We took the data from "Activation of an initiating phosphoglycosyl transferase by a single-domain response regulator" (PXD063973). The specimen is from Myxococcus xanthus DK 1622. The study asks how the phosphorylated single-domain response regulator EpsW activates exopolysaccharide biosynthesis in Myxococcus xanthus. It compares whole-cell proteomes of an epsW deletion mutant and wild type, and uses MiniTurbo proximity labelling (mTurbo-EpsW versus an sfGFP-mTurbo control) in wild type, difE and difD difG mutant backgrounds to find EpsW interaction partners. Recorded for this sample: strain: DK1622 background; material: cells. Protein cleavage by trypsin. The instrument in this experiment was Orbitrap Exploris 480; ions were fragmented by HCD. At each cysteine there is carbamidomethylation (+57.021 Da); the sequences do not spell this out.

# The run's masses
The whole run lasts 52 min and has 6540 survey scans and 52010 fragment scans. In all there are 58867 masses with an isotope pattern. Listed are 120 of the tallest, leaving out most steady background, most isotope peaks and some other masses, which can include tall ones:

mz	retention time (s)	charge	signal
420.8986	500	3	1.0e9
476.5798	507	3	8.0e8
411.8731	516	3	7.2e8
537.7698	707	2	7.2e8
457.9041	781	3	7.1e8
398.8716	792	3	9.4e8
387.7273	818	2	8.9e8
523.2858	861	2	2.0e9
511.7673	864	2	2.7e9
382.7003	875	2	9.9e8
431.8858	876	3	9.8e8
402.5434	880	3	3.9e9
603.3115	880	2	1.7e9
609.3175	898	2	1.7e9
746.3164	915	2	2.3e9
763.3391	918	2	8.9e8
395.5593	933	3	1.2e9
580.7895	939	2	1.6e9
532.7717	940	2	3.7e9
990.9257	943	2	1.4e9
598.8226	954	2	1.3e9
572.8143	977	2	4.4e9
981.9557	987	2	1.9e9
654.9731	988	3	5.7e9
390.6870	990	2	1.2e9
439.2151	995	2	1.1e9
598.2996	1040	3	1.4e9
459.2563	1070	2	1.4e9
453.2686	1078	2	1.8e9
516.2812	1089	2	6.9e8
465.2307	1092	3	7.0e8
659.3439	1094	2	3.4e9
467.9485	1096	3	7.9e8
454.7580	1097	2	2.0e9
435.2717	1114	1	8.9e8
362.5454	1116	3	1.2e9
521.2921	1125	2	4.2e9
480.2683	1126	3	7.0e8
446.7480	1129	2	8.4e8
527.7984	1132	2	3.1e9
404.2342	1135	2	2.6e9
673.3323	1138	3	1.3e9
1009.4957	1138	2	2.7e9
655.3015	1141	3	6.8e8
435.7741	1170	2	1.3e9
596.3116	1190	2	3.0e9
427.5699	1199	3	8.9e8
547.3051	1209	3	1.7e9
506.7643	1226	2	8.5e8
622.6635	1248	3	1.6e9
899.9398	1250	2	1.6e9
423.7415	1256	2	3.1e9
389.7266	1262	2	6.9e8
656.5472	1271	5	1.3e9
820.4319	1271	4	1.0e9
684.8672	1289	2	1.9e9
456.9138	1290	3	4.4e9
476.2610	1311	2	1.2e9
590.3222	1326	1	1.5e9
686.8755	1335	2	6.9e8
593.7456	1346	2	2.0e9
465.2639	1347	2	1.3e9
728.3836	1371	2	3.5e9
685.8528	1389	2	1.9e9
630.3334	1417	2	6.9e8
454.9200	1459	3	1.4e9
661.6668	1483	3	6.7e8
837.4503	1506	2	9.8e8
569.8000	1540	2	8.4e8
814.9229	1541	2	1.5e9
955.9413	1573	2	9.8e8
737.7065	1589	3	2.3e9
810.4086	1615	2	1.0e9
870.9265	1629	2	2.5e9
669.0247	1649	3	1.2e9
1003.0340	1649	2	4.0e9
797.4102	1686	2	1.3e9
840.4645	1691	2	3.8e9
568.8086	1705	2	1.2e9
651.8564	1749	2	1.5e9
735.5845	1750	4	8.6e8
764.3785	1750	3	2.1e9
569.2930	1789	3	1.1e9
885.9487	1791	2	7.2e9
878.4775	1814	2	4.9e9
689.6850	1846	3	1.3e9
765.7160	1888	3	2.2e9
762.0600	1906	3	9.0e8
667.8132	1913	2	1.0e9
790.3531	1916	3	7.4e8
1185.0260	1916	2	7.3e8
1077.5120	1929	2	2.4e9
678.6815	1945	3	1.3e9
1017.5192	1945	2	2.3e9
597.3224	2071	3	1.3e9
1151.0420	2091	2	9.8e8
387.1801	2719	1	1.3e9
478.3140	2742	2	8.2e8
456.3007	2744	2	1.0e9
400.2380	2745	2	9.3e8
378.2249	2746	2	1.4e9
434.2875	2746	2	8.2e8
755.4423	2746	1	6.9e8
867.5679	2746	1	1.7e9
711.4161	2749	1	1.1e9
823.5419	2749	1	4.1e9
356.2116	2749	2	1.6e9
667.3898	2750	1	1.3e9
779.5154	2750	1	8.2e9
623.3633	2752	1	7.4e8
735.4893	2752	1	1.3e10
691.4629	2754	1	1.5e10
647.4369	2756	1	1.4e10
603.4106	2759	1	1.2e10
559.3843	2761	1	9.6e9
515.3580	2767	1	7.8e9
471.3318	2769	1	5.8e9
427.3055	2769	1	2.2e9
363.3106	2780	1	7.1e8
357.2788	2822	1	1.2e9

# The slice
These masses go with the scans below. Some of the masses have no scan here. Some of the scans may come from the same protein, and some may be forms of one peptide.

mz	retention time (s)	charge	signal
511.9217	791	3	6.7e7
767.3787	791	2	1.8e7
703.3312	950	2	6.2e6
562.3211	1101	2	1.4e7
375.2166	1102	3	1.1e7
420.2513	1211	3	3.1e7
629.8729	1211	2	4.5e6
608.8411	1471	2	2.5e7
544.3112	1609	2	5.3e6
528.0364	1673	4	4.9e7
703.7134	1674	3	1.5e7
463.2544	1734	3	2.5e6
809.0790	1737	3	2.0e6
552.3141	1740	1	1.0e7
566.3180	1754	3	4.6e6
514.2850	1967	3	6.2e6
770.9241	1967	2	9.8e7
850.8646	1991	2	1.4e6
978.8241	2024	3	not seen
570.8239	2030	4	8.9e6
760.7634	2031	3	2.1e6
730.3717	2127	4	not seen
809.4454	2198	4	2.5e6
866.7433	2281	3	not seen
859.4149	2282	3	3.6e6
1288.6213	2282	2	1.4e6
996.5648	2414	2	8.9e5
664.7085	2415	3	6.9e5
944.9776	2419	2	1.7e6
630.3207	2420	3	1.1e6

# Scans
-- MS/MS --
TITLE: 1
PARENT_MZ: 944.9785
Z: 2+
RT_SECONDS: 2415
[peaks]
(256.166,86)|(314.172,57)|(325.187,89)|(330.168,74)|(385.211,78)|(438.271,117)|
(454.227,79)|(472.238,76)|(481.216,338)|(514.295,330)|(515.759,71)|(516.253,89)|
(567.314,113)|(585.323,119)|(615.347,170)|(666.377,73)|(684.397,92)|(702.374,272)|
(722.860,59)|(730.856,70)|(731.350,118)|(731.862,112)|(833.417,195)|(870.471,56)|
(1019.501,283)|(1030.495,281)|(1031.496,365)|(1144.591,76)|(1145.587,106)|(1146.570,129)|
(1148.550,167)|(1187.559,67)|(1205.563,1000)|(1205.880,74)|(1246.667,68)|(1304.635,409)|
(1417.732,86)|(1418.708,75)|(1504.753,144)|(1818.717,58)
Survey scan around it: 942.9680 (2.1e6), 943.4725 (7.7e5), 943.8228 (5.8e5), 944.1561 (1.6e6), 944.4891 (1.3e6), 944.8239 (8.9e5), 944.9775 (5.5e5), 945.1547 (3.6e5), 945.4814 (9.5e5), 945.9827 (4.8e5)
Likeliest peptide: AALESLVGEWMSTPLER, confident, 99%
Protein: diacylglycerol O-acyltransferase (MXAN_1127, Q1DD86)
Explained peaks: y(4) = 514.30 | y(5) = 615.35 | y(6) = 702.37 | y(7) = 833.42 | y(8) = 1019.50 | y(9) = 1148.55 | y(10) = 1205.56 | y(11) = 1304.64 | y(12) = 1417.73 | y(13) = 1504.75 | b(3) = 256.17 | b(4) = 385.21 | b(5) = 472.24 | b(6) = 585.32 | b(7) = 684.40 | b(9) = 870.47 | b(11) = 1187.56 | b(5)-H2O = 454.23 | b(6)-H2O = 567.31 | b(7)-H2O = 666.38 | int ALE = 314.17 | int LES = 330.17

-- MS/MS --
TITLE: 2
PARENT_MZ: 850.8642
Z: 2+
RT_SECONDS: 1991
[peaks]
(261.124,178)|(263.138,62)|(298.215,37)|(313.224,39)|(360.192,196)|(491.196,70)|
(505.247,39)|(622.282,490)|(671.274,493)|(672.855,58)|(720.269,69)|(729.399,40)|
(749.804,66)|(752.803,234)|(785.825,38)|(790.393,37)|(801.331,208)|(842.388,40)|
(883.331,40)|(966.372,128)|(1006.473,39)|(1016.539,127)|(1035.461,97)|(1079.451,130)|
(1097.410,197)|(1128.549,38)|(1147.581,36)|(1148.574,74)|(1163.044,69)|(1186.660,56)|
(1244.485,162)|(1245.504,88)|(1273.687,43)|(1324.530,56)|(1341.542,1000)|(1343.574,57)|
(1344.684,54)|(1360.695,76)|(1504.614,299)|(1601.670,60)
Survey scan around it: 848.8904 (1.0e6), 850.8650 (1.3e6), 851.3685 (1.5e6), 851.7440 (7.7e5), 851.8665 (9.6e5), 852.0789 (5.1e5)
Likeliest peptide: VPYPFMDNDPNEGAI + a sodium ion in place of a proton (+21.982 Da) (site open), probable, 90%
Protein: L-glutamate gamma-semialdehyde dehydrogenase (pruA, Q1CZZ5)
Explained peaks: y(6) = 622.28 | y(9) = 966.37 | y(10) = 1097.41 | y(11) = 1244.49 | y(12) = 1341.54 | y(13) = 1504.61 | y(14) = 1601.67 | b(3) = 360.19 | b(9) = 1079.45 | int PY = 261.12 | int PFMD = 491.20 | int PYPF = 505.25 | int PFMDND = 720.27

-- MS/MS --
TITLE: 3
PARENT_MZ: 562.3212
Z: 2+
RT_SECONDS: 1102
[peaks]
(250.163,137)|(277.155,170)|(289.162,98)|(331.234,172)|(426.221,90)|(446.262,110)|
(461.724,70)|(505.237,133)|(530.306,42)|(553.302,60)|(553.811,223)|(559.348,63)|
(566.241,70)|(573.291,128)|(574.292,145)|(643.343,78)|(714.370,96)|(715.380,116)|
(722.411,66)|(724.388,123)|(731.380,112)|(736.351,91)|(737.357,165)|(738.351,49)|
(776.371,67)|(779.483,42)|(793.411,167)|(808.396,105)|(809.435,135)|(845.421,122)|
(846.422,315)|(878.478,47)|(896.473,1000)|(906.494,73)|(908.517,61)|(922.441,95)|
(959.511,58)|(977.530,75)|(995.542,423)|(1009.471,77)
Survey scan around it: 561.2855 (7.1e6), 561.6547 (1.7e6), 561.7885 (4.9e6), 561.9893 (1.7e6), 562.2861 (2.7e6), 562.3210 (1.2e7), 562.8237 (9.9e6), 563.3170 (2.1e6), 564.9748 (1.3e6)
Likeliest peptide: KVSSYIDLAK, confident, 99%
Protein: L-glutamate gamma-semialdehyde dehydrogenase (pruA, Q1CZZ5)
Explained peaks: y(3) = 331.23 | y(4) = 446.26 | y(5) = 559.35 | y(6) = 722.41 | y(7) = 809.44 | y(8) = 896.47 | y(9) = 995.54 | b(7) = 793.41 | b(8) = 906.49 | b(9) = 977.53 | p-NH3^2 = 553.81 | int YI = 277.16

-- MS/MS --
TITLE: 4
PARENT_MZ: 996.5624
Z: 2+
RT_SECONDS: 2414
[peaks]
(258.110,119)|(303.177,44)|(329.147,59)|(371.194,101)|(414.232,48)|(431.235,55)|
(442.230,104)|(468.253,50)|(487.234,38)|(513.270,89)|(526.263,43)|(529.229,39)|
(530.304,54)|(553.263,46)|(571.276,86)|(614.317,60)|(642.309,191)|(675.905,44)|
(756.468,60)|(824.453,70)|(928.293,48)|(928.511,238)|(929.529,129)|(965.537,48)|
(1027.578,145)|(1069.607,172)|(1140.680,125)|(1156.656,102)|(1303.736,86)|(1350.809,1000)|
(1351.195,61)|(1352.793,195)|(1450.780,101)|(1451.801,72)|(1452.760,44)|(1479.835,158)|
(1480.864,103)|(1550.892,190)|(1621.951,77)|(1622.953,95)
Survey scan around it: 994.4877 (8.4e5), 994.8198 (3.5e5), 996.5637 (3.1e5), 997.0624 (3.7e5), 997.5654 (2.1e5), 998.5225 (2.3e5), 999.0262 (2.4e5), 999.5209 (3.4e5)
Likeliest peptide: GAELAAEPILVGDLLVQGAR, confident, 99%
Protein: diacylglycerol O-acyltransferase (MXAN_1127, Q1DD86)
Explained peaks: y(3) = 303.18 | y(4) = 431.24 | y(5) = 530.30 | y(7) = 756.47 | y(9) = 928.51 | y(10) = 1027.58 | y(11) = 1140.68 | y(13) = 1350.81 | y(13)^2 = 675.91 | y(14) = 1479.84 | y(15) = 1550.89 | y(16) = 1621.95 | b(3) = 258.11 | b(4) = 371.19 | b(5) = 442.23 | b(6) = 513.27 | b(7) = 642.31 | b(10) = 965.54 | a(5) = 414.23 | a(7) = 614.32 | y(16) M+1 = 1622.95

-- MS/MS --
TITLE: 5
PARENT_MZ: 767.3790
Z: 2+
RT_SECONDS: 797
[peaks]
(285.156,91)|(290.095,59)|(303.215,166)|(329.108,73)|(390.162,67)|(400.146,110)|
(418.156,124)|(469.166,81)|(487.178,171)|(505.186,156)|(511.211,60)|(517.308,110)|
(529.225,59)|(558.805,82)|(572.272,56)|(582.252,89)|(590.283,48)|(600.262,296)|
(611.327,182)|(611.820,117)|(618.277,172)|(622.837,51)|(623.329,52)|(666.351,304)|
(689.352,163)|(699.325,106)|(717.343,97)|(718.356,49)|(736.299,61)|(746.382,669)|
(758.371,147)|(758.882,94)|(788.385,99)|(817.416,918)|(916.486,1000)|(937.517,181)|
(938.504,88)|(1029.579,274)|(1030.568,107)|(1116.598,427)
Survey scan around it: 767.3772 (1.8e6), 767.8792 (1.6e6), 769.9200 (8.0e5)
Likeliest peptide: SDSGASIVAGGDVDRK, confident, 99%
Protein: L-glutamate gamma-semialdehyde dehydrogenase (pruA, Q1CZZ5)
Explained peaks: y(2) = 303.22 | y(4) = 517.31 | y(6) = 689.35 | y(7) = 746.38 | y(8) = 817.42 | y(9) = 916.49 | y(10) = 1029.58 | y(11) = 1116.60 | y(11)^2 = 558.81 | y(13)^2 = 622.84 | y(14)^2 = 666.35 | b(3) = 290.10 | b(5) = 418.16 | b(6) = 505.19 | b(7) = 618.28 | b(8) = 717.34 | b(9) = 788.39 | b(4)-H2O = 329.11 | b(5)-H2O = 400.15 | b(6)-H2O = 487.18 | b(7)-H2O = 600.26 | b(8)-H2O = 699.33 | a(5) = 390.16 | a(7) = 590.28 | p-H2O^2 = 758.37 | int VAGG = 285.16

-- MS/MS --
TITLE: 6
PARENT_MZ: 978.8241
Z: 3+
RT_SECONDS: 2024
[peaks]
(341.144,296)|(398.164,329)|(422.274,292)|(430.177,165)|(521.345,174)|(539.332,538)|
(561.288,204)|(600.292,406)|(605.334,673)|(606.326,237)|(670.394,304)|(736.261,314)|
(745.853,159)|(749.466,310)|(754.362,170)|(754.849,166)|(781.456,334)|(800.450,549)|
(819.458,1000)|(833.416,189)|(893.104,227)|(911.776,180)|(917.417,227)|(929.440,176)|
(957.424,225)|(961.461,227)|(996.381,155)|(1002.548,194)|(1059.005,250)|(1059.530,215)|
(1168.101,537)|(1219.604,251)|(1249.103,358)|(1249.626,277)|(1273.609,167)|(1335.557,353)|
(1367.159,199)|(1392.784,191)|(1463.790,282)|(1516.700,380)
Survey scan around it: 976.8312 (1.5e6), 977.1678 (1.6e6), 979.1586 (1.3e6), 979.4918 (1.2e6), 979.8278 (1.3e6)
Likeliest peptide: TIKETFVPPVKVPYPFM(ox)DNDPNEGAI, possible, 60%; alternatively none of these, possible, 40%
Protein: L-glutamate gamma-semialdehyde dehydrogenase (pruA, Q1CZZ5), if the peptide is right
Explained peaks: y(6) = 600.29 | y(12) = 1335.56 | y(17)^2 = 961.46 | b(7) = 819.46 | b(12)^2 = 670.39 | b(14)^2 = 800.45 | b(20)^2 = 1168.10 | int PNE = 341.14 | int PNEG = 398.16 | int PPVK = 422.27 | int PPVKV = 521.35 | int PFM(ox)DND = 736.26

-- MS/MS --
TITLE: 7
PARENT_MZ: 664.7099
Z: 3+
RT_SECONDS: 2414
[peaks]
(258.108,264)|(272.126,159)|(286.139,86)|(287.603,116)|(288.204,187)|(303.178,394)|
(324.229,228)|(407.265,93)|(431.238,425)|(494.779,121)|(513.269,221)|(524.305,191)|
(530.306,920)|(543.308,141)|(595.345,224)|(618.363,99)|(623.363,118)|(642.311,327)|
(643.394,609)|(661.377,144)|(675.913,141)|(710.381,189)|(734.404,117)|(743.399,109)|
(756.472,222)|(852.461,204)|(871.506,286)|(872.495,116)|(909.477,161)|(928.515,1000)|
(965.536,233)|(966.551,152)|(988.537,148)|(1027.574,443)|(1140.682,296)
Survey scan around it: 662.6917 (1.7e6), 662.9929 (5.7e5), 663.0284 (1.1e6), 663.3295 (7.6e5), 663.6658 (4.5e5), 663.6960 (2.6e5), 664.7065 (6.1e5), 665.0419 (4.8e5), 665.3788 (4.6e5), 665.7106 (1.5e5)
Same neutral mass as scan 4, at another charge and at about the same time. Recurring here: scan 4's y(3), y(4), y(5), y(7), y(9), y(10), y(11) and y(13)^2.
Likeliest peptide: GAELAAEPILVGDLLVQGAR, confident, 99%
Protein: diacylglycerol O-acyltransferase (MXAN_1127, Q1DD86)
Explained peaks: y(3) = 303.18 | y(4) = 431.24 | y(5) = 530.31 | y(6) = 643.39 | y(7) = 756.47 | y(8) = 871.51 | y(9) = 928.52 | y(10) = 1027.57 | y(11) = 1140.68 | y(13)^2 = 675.91 | b(3) = 258.11 | b(6) = 513.27 | b(7) = 642.31 | b(9) = 852.46 | b(10) = 965.54 | int AAE = 272.13 | int GDL = 286.14 | int PIL = 324.23 | int PILVGD = 595.35

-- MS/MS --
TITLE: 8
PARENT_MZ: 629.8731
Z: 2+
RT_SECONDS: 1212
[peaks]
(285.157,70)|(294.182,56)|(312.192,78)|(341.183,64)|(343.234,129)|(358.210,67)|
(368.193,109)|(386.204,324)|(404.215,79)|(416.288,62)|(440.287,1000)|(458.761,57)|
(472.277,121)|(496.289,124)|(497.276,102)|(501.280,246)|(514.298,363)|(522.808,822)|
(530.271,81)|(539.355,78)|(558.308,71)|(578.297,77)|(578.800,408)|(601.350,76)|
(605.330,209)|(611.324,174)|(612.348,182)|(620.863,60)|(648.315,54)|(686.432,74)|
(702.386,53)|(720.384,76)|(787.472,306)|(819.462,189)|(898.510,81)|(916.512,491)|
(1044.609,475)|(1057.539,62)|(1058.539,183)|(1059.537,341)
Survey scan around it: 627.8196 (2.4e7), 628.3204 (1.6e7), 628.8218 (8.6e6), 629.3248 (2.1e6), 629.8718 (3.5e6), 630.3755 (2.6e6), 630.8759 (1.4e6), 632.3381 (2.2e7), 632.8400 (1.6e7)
Likeliest peptide: TIKETFVPPVK, confident, 99%
Protein: L-glutamate gamma-semialdehyde dehydrogenase (pruA, Q1CZZ5)
Explained peaks: y(4) = 440.29 | y(5) = 539.36 | y(7) = 787.47 | y(9) = 1044.61 | y(9)^2 = 522.81 | b(3) = 343.23 | b(4) = 472.28 | b(7) = 819.46 | b(8) = 916.51 | b(8)^2 = 458.76 | y(9)-NH3^2 = 514.30 | b(6)-H2O = 702.39 | b(8)-H2O = 898.51 | p-H2O^2 = 620.86 | int VPP = 294.18

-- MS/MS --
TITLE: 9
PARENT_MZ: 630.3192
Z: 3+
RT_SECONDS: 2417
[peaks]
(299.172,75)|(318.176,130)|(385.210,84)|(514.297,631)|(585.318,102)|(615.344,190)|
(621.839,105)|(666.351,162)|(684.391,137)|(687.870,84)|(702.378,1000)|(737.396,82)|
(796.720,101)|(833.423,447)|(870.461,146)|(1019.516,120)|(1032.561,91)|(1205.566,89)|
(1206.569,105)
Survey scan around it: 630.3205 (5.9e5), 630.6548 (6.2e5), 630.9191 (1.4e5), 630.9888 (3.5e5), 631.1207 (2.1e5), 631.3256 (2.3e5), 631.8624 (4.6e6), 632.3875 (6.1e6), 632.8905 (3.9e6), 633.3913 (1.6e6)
The same neutral mass as scan 1, in a different charge state and at about the same time. The peaks in common include that scan's b(7), b(9), y(4), y(5), y(6), y(7), y(8) and y(10).
Likeliest peptide: AALESLVGEWMSTPLER, confident, 99%
Protein: diacylglycerol O-acyltransferase (MXAN_1127, Q1DD86)
Explained peaks: y(4) = 514.30 | y(5) = 615.34 | y(6) = 702.38 | y(7) = 833.42 | y(8) = 1019.52 | y(10) = 1205.57 | b(4) = 385.21 | b(6) = 585.32 | b(7) = 684.39 | b(9) = 870.46 | y(5)-H2O^2 = 299.17 | y(10) M+1 = 1206.57

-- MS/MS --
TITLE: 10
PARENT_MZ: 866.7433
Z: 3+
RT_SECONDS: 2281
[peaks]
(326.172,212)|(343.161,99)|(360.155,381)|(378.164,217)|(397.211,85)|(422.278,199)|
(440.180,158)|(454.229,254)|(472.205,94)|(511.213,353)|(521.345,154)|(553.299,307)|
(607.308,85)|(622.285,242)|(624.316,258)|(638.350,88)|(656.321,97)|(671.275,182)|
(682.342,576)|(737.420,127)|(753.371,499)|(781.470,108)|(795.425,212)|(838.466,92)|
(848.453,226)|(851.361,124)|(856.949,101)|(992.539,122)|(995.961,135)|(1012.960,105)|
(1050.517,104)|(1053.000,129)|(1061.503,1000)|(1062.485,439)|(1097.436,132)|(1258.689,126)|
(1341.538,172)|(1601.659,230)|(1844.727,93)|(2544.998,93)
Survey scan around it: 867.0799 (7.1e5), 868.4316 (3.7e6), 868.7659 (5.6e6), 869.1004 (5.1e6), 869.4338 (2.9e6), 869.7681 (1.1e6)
Likeliest peptide: ETFVPPVKVPYPFMDNDPNEGAI and a sodium ion in place of a proton (+21.982 Da), position not fixed by the fragments, possible, 40%; alternatively none of these, possible, 60%
Protein: L-glutamate gamma-semialdehyde dehydrogenase (pruA, Q1CZZ5), if the peptide is right
Explained peaks: y(6) = 622.29 | y(8) = 851.36 | y(10) = 1097.44 | y(12) = 1341.54 | y(14) = 1601.66 | y(18)^2 = 1012.96 | y(19)^2 = 1061.50 | b(3) = 378.16 | y(19)-NH3^2 = 1053.00 | b(3)-H2O = 360.16 | int PPVK = 422.28 | int PPVKV = 521.35

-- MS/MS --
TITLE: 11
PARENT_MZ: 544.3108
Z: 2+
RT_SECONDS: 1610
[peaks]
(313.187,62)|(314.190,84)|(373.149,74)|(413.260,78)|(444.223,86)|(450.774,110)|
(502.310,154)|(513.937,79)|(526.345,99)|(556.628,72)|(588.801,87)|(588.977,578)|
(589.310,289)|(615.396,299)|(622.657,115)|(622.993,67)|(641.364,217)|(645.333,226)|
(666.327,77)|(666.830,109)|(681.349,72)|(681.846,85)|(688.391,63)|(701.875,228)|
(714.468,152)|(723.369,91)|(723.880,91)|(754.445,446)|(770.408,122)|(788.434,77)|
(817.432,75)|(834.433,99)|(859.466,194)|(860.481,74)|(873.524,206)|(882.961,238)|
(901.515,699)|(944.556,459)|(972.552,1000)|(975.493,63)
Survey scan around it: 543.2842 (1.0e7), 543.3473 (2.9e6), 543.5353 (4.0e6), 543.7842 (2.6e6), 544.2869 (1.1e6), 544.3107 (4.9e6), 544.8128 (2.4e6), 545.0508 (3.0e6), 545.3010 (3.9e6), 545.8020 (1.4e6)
Likeliest peptide: ILREEIFAP, probable, 95%
Protein: L-glutamate gamma-semialdehyde dehydrogenase (pruA, Q1CZZ5)
Explained peaks: b(5) = 641.36 | b(6) = 754.45 | b(7) = 901.52 | b(8) = 972.55 | a(7) = 873.52 | a(8) = 944.56

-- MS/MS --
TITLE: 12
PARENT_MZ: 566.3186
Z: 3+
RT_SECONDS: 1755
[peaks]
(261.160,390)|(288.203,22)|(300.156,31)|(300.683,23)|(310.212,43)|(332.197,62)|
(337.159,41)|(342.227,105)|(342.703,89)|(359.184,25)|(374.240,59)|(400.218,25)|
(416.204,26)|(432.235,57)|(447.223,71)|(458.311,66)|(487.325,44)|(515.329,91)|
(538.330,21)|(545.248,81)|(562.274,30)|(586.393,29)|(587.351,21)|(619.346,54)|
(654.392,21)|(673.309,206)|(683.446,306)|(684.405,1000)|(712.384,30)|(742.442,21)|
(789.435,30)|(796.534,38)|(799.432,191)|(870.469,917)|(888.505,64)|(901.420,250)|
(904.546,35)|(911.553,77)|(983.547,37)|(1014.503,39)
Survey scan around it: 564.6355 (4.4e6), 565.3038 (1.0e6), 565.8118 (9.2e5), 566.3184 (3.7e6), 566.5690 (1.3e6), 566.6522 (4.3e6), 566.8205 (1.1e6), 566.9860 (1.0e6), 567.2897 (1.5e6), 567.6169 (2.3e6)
Likeliest peptide: RMAGEQIDIPVIIGGK, confident, 99%
Protein: L-glutamate gamma-semialdehyde dehydrogenase (pruA, Q1CZZ5)
Explained peaks: y(3) = 261.16 | y(4) = 374.24 | y(5) = 487.33 | y(6) = 586.39 | y(7) = 683.45 | y(7)^2 = 342.23 | y(8) = 796.53 | y(9) = 911.55 | b(3) = 359.18 | b(4) = 416.20 | b(5) = 545.25 | b(6) = 673.31 | b(6)^2 = 337.16 | b(8) = 901.42 | b(9) = 1014.50 | int IPV = 310.21

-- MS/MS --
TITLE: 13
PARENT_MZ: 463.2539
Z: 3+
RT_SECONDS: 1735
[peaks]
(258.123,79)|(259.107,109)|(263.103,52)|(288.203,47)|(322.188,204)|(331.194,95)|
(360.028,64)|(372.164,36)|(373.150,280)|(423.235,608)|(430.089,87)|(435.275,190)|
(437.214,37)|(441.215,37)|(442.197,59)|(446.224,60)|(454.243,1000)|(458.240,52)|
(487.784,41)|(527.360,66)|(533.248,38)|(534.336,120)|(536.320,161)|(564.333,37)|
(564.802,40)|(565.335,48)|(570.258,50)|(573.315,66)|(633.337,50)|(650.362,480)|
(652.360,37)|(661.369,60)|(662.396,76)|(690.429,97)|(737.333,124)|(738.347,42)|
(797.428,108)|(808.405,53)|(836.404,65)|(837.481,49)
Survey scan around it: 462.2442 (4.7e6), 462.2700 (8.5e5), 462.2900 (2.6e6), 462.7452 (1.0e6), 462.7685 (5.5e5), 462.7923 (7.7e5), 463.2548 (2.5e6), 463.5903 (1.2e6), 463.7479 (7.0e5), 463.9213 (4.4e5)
Likeliest peptide: ELGNHFGVVFLR, confident, 99%
Protein: diacylglycerol O-acyltransferase (MXAN_1127, Q1DD86)
Explained peaks: y(2) = 288.20 | y(3) = 435.28 | y(4) = 534.34 | y(6) = 690.43 | y(8)^2 = 487.78 | y(10)^2 = 573.32 | y(10)-NH3^2 = 564.80 | b(5)-H2O = 533.25 | b(7)-H2O = 737.33 | b(8)-H2O = 836.40

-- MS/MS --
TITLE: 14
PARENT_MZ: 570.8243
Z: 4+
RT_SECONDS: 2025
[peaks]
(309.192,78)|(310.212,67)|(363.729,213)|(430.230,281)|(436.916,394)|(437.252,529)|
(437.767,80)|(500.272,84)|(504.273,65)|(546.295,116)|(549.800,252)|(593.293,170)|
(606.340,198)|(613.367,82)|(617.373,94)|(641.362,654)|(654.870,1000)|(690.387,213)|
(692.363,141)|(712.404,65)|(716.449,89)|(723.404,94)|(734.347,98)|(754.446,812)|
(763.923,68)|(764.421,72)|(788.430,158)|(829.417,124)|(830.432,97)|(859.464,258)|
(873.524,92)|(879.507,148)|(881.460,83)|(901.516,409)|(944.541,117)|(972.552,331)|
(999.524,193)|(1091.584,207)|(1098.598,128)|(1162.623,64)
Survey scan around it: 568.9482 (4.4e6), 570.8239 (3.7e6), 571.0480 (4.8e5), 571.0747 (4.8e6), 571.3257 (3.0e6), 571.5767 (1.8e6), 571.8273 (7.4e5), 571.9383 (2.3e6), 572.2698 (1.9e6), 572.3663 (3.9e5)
Relative to scan 11, the neutral mass is about 1192.66 Da heavier. Recurring here: scan 11's b(5), b(6), b(7) and b(8).
Likeliest peptide: ILREEIFAPLVGLHVYPDAK, confident, 99%
Protein: L-glutamate gamma-semialdehyde dehydrogenase (pruA, Q1CZZ5)
Explained peaks: y(4) = 430.23 | y(5) = 593.29 | y(6) = 692.36 | y(7) = 829.42 | y(9) = 999.52 | y(9)^2 = 500.27 | y(10) = 1098.60 | y(10)^2 = 549.80 | y(11)^2 = 606.34 | y(12)^2 = 654.87 | y(12)^3 = 436.92 | y(13)^2 = 690.39 | y(14)^2 = 763.92 | b(5) = 641.36 | b(6) = 754.45 | b(7) = 901.52 | b(8) = 972.55 | a(5) = 613.37 | a(7) = 873.52 | int PLV = 310.21 | int PLVGLH = 617.37 | y(12)^3 M+1 = 437.25 | y(14)^2 M+1 = 764.42

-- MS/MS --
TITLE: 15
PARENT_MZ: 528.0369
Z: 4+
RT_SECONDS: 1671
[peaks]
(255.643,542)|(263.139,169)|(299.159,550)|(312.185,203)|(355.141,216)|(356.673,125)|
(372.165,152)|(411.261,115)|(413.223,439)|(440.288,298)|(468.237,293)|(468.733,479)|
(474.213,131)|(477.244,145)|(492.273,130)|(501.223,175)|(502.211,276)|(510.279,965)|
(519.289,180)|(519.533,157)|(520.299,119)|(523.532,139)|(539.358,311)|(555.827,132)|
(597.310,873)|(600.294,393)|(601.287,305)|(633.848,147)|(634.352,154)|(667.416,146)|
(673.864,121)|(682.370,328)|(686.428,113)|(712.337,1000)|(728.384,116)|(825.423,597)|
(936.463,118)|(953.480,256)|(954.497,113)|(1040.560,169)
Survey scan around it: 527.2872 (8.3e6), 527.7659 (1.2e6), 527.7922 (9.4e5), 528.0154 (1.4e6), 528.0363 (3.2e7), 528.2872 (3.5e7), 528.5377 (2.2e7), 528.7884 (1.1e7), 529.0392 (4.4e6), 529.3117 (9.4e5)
Likeliest peptide: QGWFVKPTLVQLDSPTHR, confident, 99%
Protein: L-glutamate gamma-semialdehyde dehydrogenase (pruA, Q1CZZ5)
Explained peaks: y(3) = 413.22 | y(4) = 510.28 | y(4)^2 = 255.64 | y(5) = 597.31 | y(5)^2 = 299.16 | y(6) = 712.34 | y(6)^2 = 356.67 | y(7) = 825.42 | y(8) = 953.48 | y(8)^2 = 477.24 | y(11)^2 = 633.85 | y(12)^2 = 682.37 | b(3) = 372.17 | y(4)-H2O = 492.27 | y(8)-H2O^2 = 468.24 | y(8)-NH3^2 = 468.73 | b(3)-NH3 = 355.14 | b(4)-H2O = 501.22 | b(4)-NH3 = 502.21 | b(5)-H2O = 600.29 | b(6)-H2O = 728.38 | b(9)-NH3 = 1040.56 | b(11)-NH3^2 = 634.35 | p-H2O^4 = 523.53 | int PTLV = 411.26 | int KPTL = 440.29

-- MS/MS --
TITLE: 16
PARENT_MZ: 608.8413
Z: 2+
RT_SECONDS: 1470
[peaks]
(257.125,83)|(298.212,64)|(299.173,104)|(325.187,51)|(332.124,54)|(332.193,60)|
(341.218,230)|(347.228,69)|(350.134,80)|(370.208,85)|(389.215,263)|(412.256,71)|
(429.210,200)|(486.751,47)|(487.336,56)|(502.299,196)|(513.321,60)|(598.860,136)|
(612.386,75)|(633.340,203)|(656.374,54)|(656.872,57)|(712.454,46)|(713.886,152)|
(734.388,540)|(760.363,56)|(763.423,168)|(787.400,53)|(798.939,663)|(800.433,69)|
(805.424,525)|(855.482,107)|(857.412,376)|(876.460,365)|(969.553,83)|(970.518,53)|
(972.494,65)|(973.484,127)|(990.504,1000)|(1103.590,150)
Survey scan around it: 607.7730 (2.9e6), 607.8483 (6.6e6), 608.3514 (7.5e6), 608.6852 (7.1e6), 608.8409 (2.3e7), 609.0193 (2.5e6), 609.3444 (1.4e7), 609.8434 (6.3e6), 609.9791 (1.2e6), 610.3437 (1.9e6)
Likeliest peptide: ILNAATMLGQGK, confident, 99%
Protein: L-glutamate gamma-semialdehyde dehydrogenase (pruA, Q1CZZ5)
Explained peaks: y(3) = 332.19 | y(4) = 389.22 | y(5) = 502.30 | y(6) = 633.34 | y(7) = 734.39 | y(8) = 805.42 | y(9) = 876.46 | y(10) = 990.50 | y(11) = 1103.59 | b(3) = 341.22 | b(4) = 412.26 | y(10)-H2O = 972.49 | y(10)-NH3 = 973.48 | y(10)-H2O^2 = 486.75 | int NAA = 257.13 | int LNA = 299.17 | int LNAA = 370.21

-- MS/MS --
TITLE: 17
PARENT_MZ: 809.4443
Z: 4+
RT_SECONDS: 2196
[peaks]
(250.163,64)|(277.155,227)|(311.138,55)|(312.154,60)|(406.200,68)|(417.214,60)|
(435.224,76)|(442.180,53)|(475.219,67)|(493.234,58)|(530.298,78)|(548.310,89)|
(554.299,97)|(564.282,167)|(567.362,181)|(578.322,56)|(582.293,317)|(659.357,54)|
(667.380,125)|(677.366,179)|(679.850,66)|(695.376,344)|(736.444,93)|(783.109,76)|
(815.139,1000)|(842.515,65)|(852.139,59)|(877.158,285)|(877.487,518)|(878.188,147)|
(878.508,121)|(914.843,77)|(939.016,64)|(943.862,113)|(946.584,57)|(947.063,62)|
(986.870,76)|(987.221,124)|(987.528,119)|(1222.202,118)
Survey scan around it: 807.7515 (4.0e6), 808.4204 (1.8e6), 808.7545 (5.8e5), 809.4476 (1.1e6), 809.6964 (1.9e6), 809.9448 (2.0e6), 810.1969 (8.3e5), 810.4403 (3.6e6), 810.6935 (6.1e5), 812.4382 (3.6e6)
Likeliest peptide: YLESLGEPPEDLHALVPVNLRPLDVPVPR, probable, 90%
Protein: diacylglycerol O-acyltransferase (MXAN_1127, Q1DD86)
Explained peaks: y(5) = 567.36 | y(13)^2 = 736.44 | y(15)^2 = 842.52 | y(17)^2 = 946.58 | y(22)^2 = 1222.20 | y(22)^3 = 815.14 | y(24)^3 = 877.16 | y(25)^3 = 914.84 | y(26)^3 = 943.86 | y(27)^3 = 986.87 | b(2) = 277.16 | b(3) = 406.20 | b(4) = 493.23 | b(4)-H2O = 475.22 | int DVP = 312.15 | y(24)^3 M+1 = 877.49

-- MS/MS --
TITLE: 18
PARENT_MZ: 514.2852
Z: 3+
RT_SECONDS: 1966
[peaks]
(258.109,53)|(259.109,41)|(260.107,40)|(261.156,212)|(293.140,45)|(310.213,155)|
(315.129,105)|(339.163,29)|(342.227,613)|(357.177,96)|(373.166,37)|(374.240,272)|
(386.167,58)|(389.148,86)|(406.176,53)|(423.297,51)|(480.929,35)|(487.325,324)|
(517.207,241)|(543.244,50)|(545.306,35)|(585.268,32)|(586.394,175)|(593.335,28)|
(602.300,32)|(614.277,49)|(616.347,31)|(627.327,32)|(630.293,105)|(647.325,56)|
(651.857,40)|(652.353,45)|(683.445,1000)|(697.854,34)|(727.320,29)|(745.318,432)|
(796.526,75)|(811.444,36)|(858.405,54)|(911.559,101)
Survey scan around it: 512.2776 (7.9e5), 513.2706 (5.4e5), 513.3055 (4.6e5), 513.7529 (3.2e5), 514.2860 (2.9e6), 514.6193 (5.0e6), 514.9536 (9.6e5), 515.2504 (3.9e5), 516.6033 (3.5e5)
Against scan 12, the neutral mass is about 156.10 Da lighter. The peaks in common include that scan's y(3), y(4), y(5), y(6), y(7), y(7)^2, y(8) and y(9). Moved by the same mass: that scan's b(4) to 260.11 (b(3) here), b(5) to 389.15 (b(4) here), b(6) to 517.21 (b(5) here), b(8) to 745.32 (b(7) here), b(9) to 858.41 (b(8) here).
Likeliest peptide: MAGEQIDIPVIIGGK, confident, 99%
Protein: L-glutamate gamma-semialdehyde dehydrogenase (pruA, Q1CZZ5)
Explained peaks: y(3) = 261.16 | y(4) = 374.24 | y(5) = 487.33 | y(6) = 586.39 | y(7) = 683.45 | y(7)^2 = 342.23 | y(8) = 796.53 | y(9) = 911.56 | b(3) = 260.11 | b(4) = 389.15 | b(5) = 517.21 | b(6) = 630.29 | b(7) = 745.32 | b(8) = 858.41 | a(6) = 602.30 | int EQ = 258.11 | int IPV = 310.21 | int GEQ = 315.13 | int QID = 357.18 | int AGEQ = 386.17 | int IPVI = 423.30

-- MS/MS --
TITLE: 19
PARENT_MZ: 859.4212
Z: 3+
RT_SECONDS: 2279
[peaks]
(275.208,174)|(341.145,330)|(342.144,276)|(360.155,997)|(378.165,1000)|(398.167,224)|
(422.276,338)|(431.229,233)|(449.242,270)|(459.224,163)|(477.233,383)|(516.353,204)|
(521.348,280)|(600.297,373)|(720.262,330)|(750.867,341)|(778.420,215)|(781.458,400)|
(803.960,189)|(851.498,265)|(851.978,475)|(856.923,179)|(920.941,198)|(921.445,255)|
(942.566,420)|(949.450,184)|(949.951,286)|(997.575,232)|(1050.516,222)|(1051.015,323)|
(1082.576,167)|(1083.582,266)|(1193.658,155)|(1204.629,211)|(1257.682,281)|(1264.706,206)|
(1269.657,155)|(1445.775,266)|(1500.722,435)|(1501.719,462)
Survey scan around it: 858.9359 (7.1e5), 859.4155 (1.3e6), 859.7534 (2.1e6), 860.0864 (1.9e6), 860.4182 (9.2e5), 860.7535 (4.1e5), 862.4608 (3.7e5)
Likeliest peptide: ETFVPPVKVPYPFMDNDPNEGAI, possible, 60%; alternatively none of these, possible, 40%
Protein: L-glutamate gamma-semialdehyde dehydrogenase (pruA, Q1CZZ5), if the peptide is right
Explained peaks: y(6) = 600.30 | y(19)^2 = 1050.52 | b(3) = 378.17 | b(4) = 477.23 | b(9) = 997.58 | b(11) = 1257.68 | b(3)-H2O = 360.16 | b(4)-H2O = 459.22 | a(4) = 449.24 | int PNE = 341.15 | int PNEG = 398.17 | int PPVK = 422.28 | int PFMDND = 720.26 | y(19)^2 M+1 = 1051.02

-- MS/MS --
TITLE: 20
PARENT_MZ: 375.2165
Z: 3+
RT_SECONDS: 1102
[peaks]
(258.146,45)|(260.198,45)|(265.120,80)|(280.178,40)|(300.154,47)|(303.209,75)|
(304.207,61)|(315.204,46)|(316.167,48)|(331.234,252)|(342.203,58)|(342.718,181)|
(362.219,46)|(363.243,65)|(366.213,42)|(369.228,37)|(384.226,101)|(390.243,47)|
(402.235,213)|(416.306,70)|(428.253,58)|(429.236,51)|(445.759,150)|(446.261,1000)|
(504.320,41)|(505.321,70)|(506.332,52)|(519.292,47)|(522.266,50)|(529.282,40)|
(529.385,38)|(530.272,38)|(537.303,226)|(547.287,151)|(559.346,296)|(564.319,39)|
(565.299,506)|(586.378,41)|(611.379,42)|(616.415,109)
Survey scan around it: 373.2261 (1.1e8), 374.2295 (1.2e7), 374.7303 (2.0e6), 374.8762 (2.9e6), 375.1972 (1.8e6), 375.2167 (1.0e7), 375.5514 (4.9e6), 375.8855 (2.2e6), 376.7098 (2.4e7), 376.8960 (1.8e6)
The same neutral mass as scan 3, in a different charge state and at about the same time. Shared peaks include scan 3's y(3), y(4) and y(5).
Likeliest peptide: KVSSYIDLAK, confident, 99%
Protein: L-glutamate gamma-semialdehyde dehydrogenase (pruA, Q1CZZ5)
Explained peaks: y(3) = 331.23 | y(4) = 446.26 | y(5) = 559.35 | y(5)^2 = 280.18 | b(3) = 315.20 | b(4) = 402.24 | b(5) = 565.30 | y(4)-H2O = 428.25 | y(4)-NH3 = 429.24 | b(4)-H2O = 384.23 | b(5)-H2O = 547.29 | a(5) = 537.30 | int DLA = 300.15 | int IDL = 342.20

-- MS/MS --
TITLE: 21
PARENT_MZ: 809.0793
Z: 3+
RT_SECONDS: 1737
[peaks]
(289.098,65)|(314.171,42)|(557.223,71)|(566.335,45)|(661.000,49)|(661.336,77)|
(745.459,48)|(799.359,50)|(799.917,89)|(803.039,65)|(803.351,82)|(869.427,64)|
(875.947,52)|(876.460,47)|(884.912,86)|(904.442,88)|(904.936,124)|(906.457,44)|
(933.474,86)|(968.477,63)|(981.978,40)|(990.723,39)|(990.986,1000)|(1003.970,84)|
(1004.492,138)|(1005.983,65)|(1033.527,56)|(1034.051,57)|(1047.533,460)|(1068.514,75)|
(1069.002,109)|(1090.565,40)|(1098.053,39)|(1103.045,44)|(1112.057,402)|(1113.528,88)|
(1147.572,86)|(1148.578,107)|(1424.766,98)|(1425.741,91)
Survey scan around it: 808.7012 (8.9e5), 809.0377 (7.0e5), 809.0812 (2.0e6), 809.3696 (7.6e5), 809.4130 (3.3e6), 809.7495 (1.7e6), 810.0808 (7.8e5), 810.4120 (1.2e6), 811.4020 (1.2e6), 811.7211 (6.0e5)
Likeliest peptide: IVGETGGKDFIVAHPSAADDLEAL, probable, 90%
Protein: L-glutamate gamma-semialdehyde dehydrogenase (pruA, Q1CZZ5)
Explained peaks: y(9) = 904.44 | y(17)^2 = 906.46 | b(10) = 1004.49 | b(14) = 1424.77 | b(18)^2 = 875.95 | b(19)^2 = 933.47 | b(20)^2 = 990.99 | b(21)^2 = 1047.53 | b(22)^2 = 1112.06 | b(23)^2 = 1147.57 | y(3)-H2O = 314.17 | y(22)-H2O^2 = 1098.05 | b(20)-H2O^2 = 981.98 | b(22)-H2O^2 = 1103.05 | int PSAADD = 557.22

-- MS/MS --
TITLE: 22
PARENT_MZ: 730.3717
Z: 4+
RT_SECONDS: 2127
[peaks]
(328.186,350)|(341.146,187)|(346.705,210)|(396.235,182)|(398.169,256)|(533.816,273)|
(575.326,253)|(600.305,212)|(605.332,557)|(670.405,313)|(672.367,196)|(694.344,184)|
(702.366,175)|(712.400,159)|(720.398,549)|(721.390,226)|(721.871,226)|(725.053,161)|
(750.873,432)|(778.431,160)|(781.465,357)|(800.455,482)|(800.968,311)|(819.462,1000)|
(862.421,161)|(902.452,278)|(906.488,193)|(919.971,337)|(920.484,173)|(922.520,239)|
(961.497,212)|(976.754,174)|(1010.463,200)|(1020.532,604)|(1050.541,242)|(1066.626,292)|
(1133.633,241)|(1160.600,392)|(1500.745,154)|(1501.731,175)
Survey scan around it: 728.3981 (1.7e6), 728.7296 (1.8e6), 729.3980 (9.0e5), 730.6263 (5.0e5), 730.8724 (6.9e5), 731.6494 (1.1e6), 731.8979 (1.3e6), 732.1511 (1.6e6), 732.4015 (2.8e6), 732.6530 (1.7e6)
Likeliest peptide: TIKETFVPPVKVPYPFMDNDPNEGAI, possible, 60%; alternatively none of these, possible, 40%
Protein: L-glutamate gamma-semialdehyde dehydrogenase (pruA, Q1CZZ5), if the peptide is right
Explained peaks: y(6) = 600.31 | b(6) = 720.40 | b(7) = 819.46 | b(12)^2 = 670.41 | b(14)^2 = 800.46 | b(16)^2 = 922.52 | int PNE = 341.15 | int PNEG = 398.17

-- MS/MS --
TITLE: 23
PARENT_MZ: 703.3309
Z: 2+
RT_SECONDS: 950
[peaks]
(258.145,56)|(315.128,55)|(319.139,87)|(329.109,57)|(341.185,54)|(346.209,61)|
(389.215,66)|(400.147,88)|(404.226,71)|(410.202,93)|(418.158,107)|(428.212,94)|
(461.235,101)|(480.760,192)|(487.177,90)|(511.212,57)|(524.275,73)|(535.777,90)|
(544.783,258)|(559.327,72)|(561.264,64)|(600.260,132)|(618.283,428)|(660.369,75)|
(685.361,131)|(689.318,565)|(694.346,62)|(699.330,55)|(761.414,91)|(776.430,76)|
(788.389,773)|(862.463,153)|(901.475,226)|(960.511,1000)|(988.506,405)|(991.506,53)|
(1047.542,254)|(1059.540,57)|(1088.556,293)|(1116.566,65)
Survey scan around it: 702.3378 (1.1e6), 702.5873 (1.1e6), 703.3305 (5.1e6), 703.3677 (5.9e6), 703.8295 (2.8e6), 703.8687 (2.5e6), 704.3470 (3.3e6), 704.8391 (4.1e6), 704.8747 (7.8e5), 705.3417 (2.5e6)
Relative to scan 5, the neutral mass is about 128.10 Da lighter. The peaks in common include that scan's b(5). Shifted by that mass: that scan's y(4) to 389.22 (y(3) here), y(6) to 561.26 (y(5) here), y(8) to 689.32 (y(7) here), y(10) to 901.48 (y(9) here), y(11) to 988.51 (y(10) here).
Likeliest peptide: SDSGASIVAGGDVDR, confident, 99%
Protein: L-glutamate gamma-semialdehyde dehydrogenase (pruA, Q1CZZ5)
Explained peaks: y(3) = 389.22 | y(5) = 561.26 | y(7) = 689.32 | y(9) = 901.48 | y(10) = 988.51 | y(11) = 1059.54 | y(12) = 1116.57 | b(5) = 418.16 | b(4)-H2O = 329.11 | b(5)-H2O = 400.15 | b(6)-H2O = 487.18 | b(7)-H2O = 600.26 | b(8)-H2O = 699.33
Likely co-fragmented peptide: LGSTSPSSTALTAGR [z=2] - b(3) = 258.15 | y(4) = 404.23 | y(8) = 776.43 | y(10) = 960.51 | y(11) = 1047.54

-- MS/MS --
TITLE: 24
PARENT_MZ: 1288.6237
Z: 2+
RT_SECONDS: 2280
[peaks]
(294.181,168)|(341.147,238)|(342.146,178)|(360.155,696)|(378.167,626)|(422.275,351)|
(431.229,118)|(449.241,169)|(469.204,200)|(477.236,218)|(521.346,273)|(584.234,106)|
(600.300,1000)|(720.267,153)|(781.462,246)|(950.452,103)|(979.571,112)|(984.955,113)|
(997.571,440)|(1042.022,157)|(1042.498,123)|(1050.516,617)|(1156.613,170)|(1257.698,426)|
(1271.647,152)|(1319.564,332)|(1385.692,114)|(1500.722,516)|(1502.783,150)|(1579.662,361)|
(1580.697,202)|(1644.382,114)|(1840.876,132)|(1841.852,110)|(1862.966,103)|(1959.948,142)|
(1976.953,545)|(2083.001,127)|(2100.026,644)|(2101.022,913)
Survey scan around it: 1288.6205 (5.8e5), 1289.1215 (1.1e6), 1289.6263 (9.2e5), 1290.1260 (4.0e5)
Likeliest peptide: ETFVPPVKVPYPFMDNDPNEGAI, possible, 60%; alternatively none of these, possible, 40%
Protein: L-glutamate gamma-semialdehyde dehydrogenase (pruA, Q1CZZ5), if the peptide is right
Explained peaks: y(6) = 600.30 | y(12) = 1319.56 | y(14) = 1579.66 | y(19) = 2100.03 | y(19)^2 = 1050.52 | b(3) = 378.17 | b(4) = 477.24 | b(9) = 997.57 | b(11) = 1257.70 | b(17) = 1976.95 | y(19)-NH3 = 2083.00 | b(3)-H2O = 360.16 | b(9)-H2O = 979.57 | b(17)-NH3 = 1959.95 | a(4) = 449.24 | int VPP = 294.18 | int PNE = 341.15 | int PPVK = 422.28 | int PNEGA = 469.20 | int PPVKV = 521.35 | int PFMDND = 720.27 | y(19) M+1 = 2101.02

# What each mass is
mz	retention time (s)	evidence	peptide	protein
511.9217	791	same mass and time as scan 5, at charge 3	SDSGASIVAGGDVDRK	pruA
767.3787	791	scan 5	SDSGASIVAGGDVDRK	pruA
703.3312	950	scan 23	SDSGASIVAGGDVDR	pruA
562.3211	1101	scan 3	KVSSYIDLAK	pruA
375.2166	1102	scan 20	KVSSYIDLAK	pruA
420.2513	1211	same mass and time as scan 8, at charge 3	TIKETFVPPVK	pruA
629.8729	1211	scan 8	TIKETFVPPVK	pruA
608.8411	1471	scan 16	ILNAATMLGQGK	pruA
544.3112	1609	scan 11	ILREEIFAP	pruA
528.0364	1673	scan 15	QGWFVKPTLVQLDSPTHR	pruA
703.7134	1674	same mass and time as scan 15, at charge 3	QGWFVKPTLVQLDSPTHR	pruA
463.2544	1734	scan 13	ELGNHFGVVFLR	diacylglycerol O-acyltransferase (Q1DD86)
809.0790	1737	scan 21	IVGETGGKDFIVAHPSAADDLEAL	pruA
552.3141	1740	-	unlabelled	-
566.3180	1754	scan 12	RMAGEQIDIPVIIGGK	pruA
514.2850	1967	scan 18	MAGEQIDIPVIIGGK	pruA
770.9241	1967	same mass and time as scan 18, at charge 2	MAGEQIDIPVIIGGK	pruA
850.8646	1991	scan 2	VPYPFMDNDPNEGAI with a sodium ion in place of a proton (+21.982 Da) (unlocalised)	pruA
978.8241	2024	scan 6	TIKETFVPPVKVPYPFM(ox)DNDPNEGAI (uncertain)	pruA, if the peptide is right
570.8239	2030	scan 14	ILREEIFAPLVGLHVYPDAK	pruA
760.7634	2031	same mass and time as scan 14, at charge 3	ILREEIFAPLVGLHVYPDAK	pruA
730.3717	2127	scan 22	TIKETFVPPVKVPYPFMDNDPNEGAI (uncertain)	pruA, if the peptide is right
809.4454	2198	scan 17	YLESLGEPPEDLHALVPVNLRPLDVPVPR	diacylglycerol O-acyltransferase (Q1DD86)
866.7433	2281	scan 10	ETFVPPVKVPYPFMDNDPNEGAI with a sodium ion in place of a proton (+21.982 Da); the site is not settled (only a guess)	pruA, if the peptide is right
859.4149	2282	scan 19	ETFVPPVKVPYPFMDNDPNEGAI (uncertain)	pruA, if the peptide is right
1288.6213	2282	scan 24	ETFVPPVKVPYPFMDNDPNEGAI (uncertain)	pruA, if the peptide is right
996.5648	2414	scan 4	GAELAAEPILVGDLLVQGAR	diacylglycerol O-acyltransferase (Q1DD86)
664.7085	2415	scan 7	GAELAAEPILVGDLLVQGAR	diacylglycerol O-acyltransferase (Q1DD86)
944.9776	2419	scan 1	AALESLVGEWMSTPLER	diacylglycerol O-acyltransferase (Q1DD86)
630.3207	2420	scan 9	AALESLVGEWMSTPLER	diacylglycerol O-acyltransferase (Q1DD86)

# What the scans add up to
- Scans 1, 4, 7, 9, 13 and 17: 4 peptides of diacylglycerol O-acyltransferase (MXAN_1127, Q1DD86). These scans cover residues 94-110, 195-214 and 280-320 of its 457 residues.
- Scans 2, 3, 5, 8, 11, 12, 14, 15, 16, 18, 20, 21 and 23: 12 peptides of L-glutamate gamma-semialdehyde dehydrogenase (pruA, Q1CZZ5). These scans cover residues 35-50, 121-132, 290-313, 379-442 and 526-551 of its 551 residues. Scans 6, 10, 19, 22 and 24 may belong here too.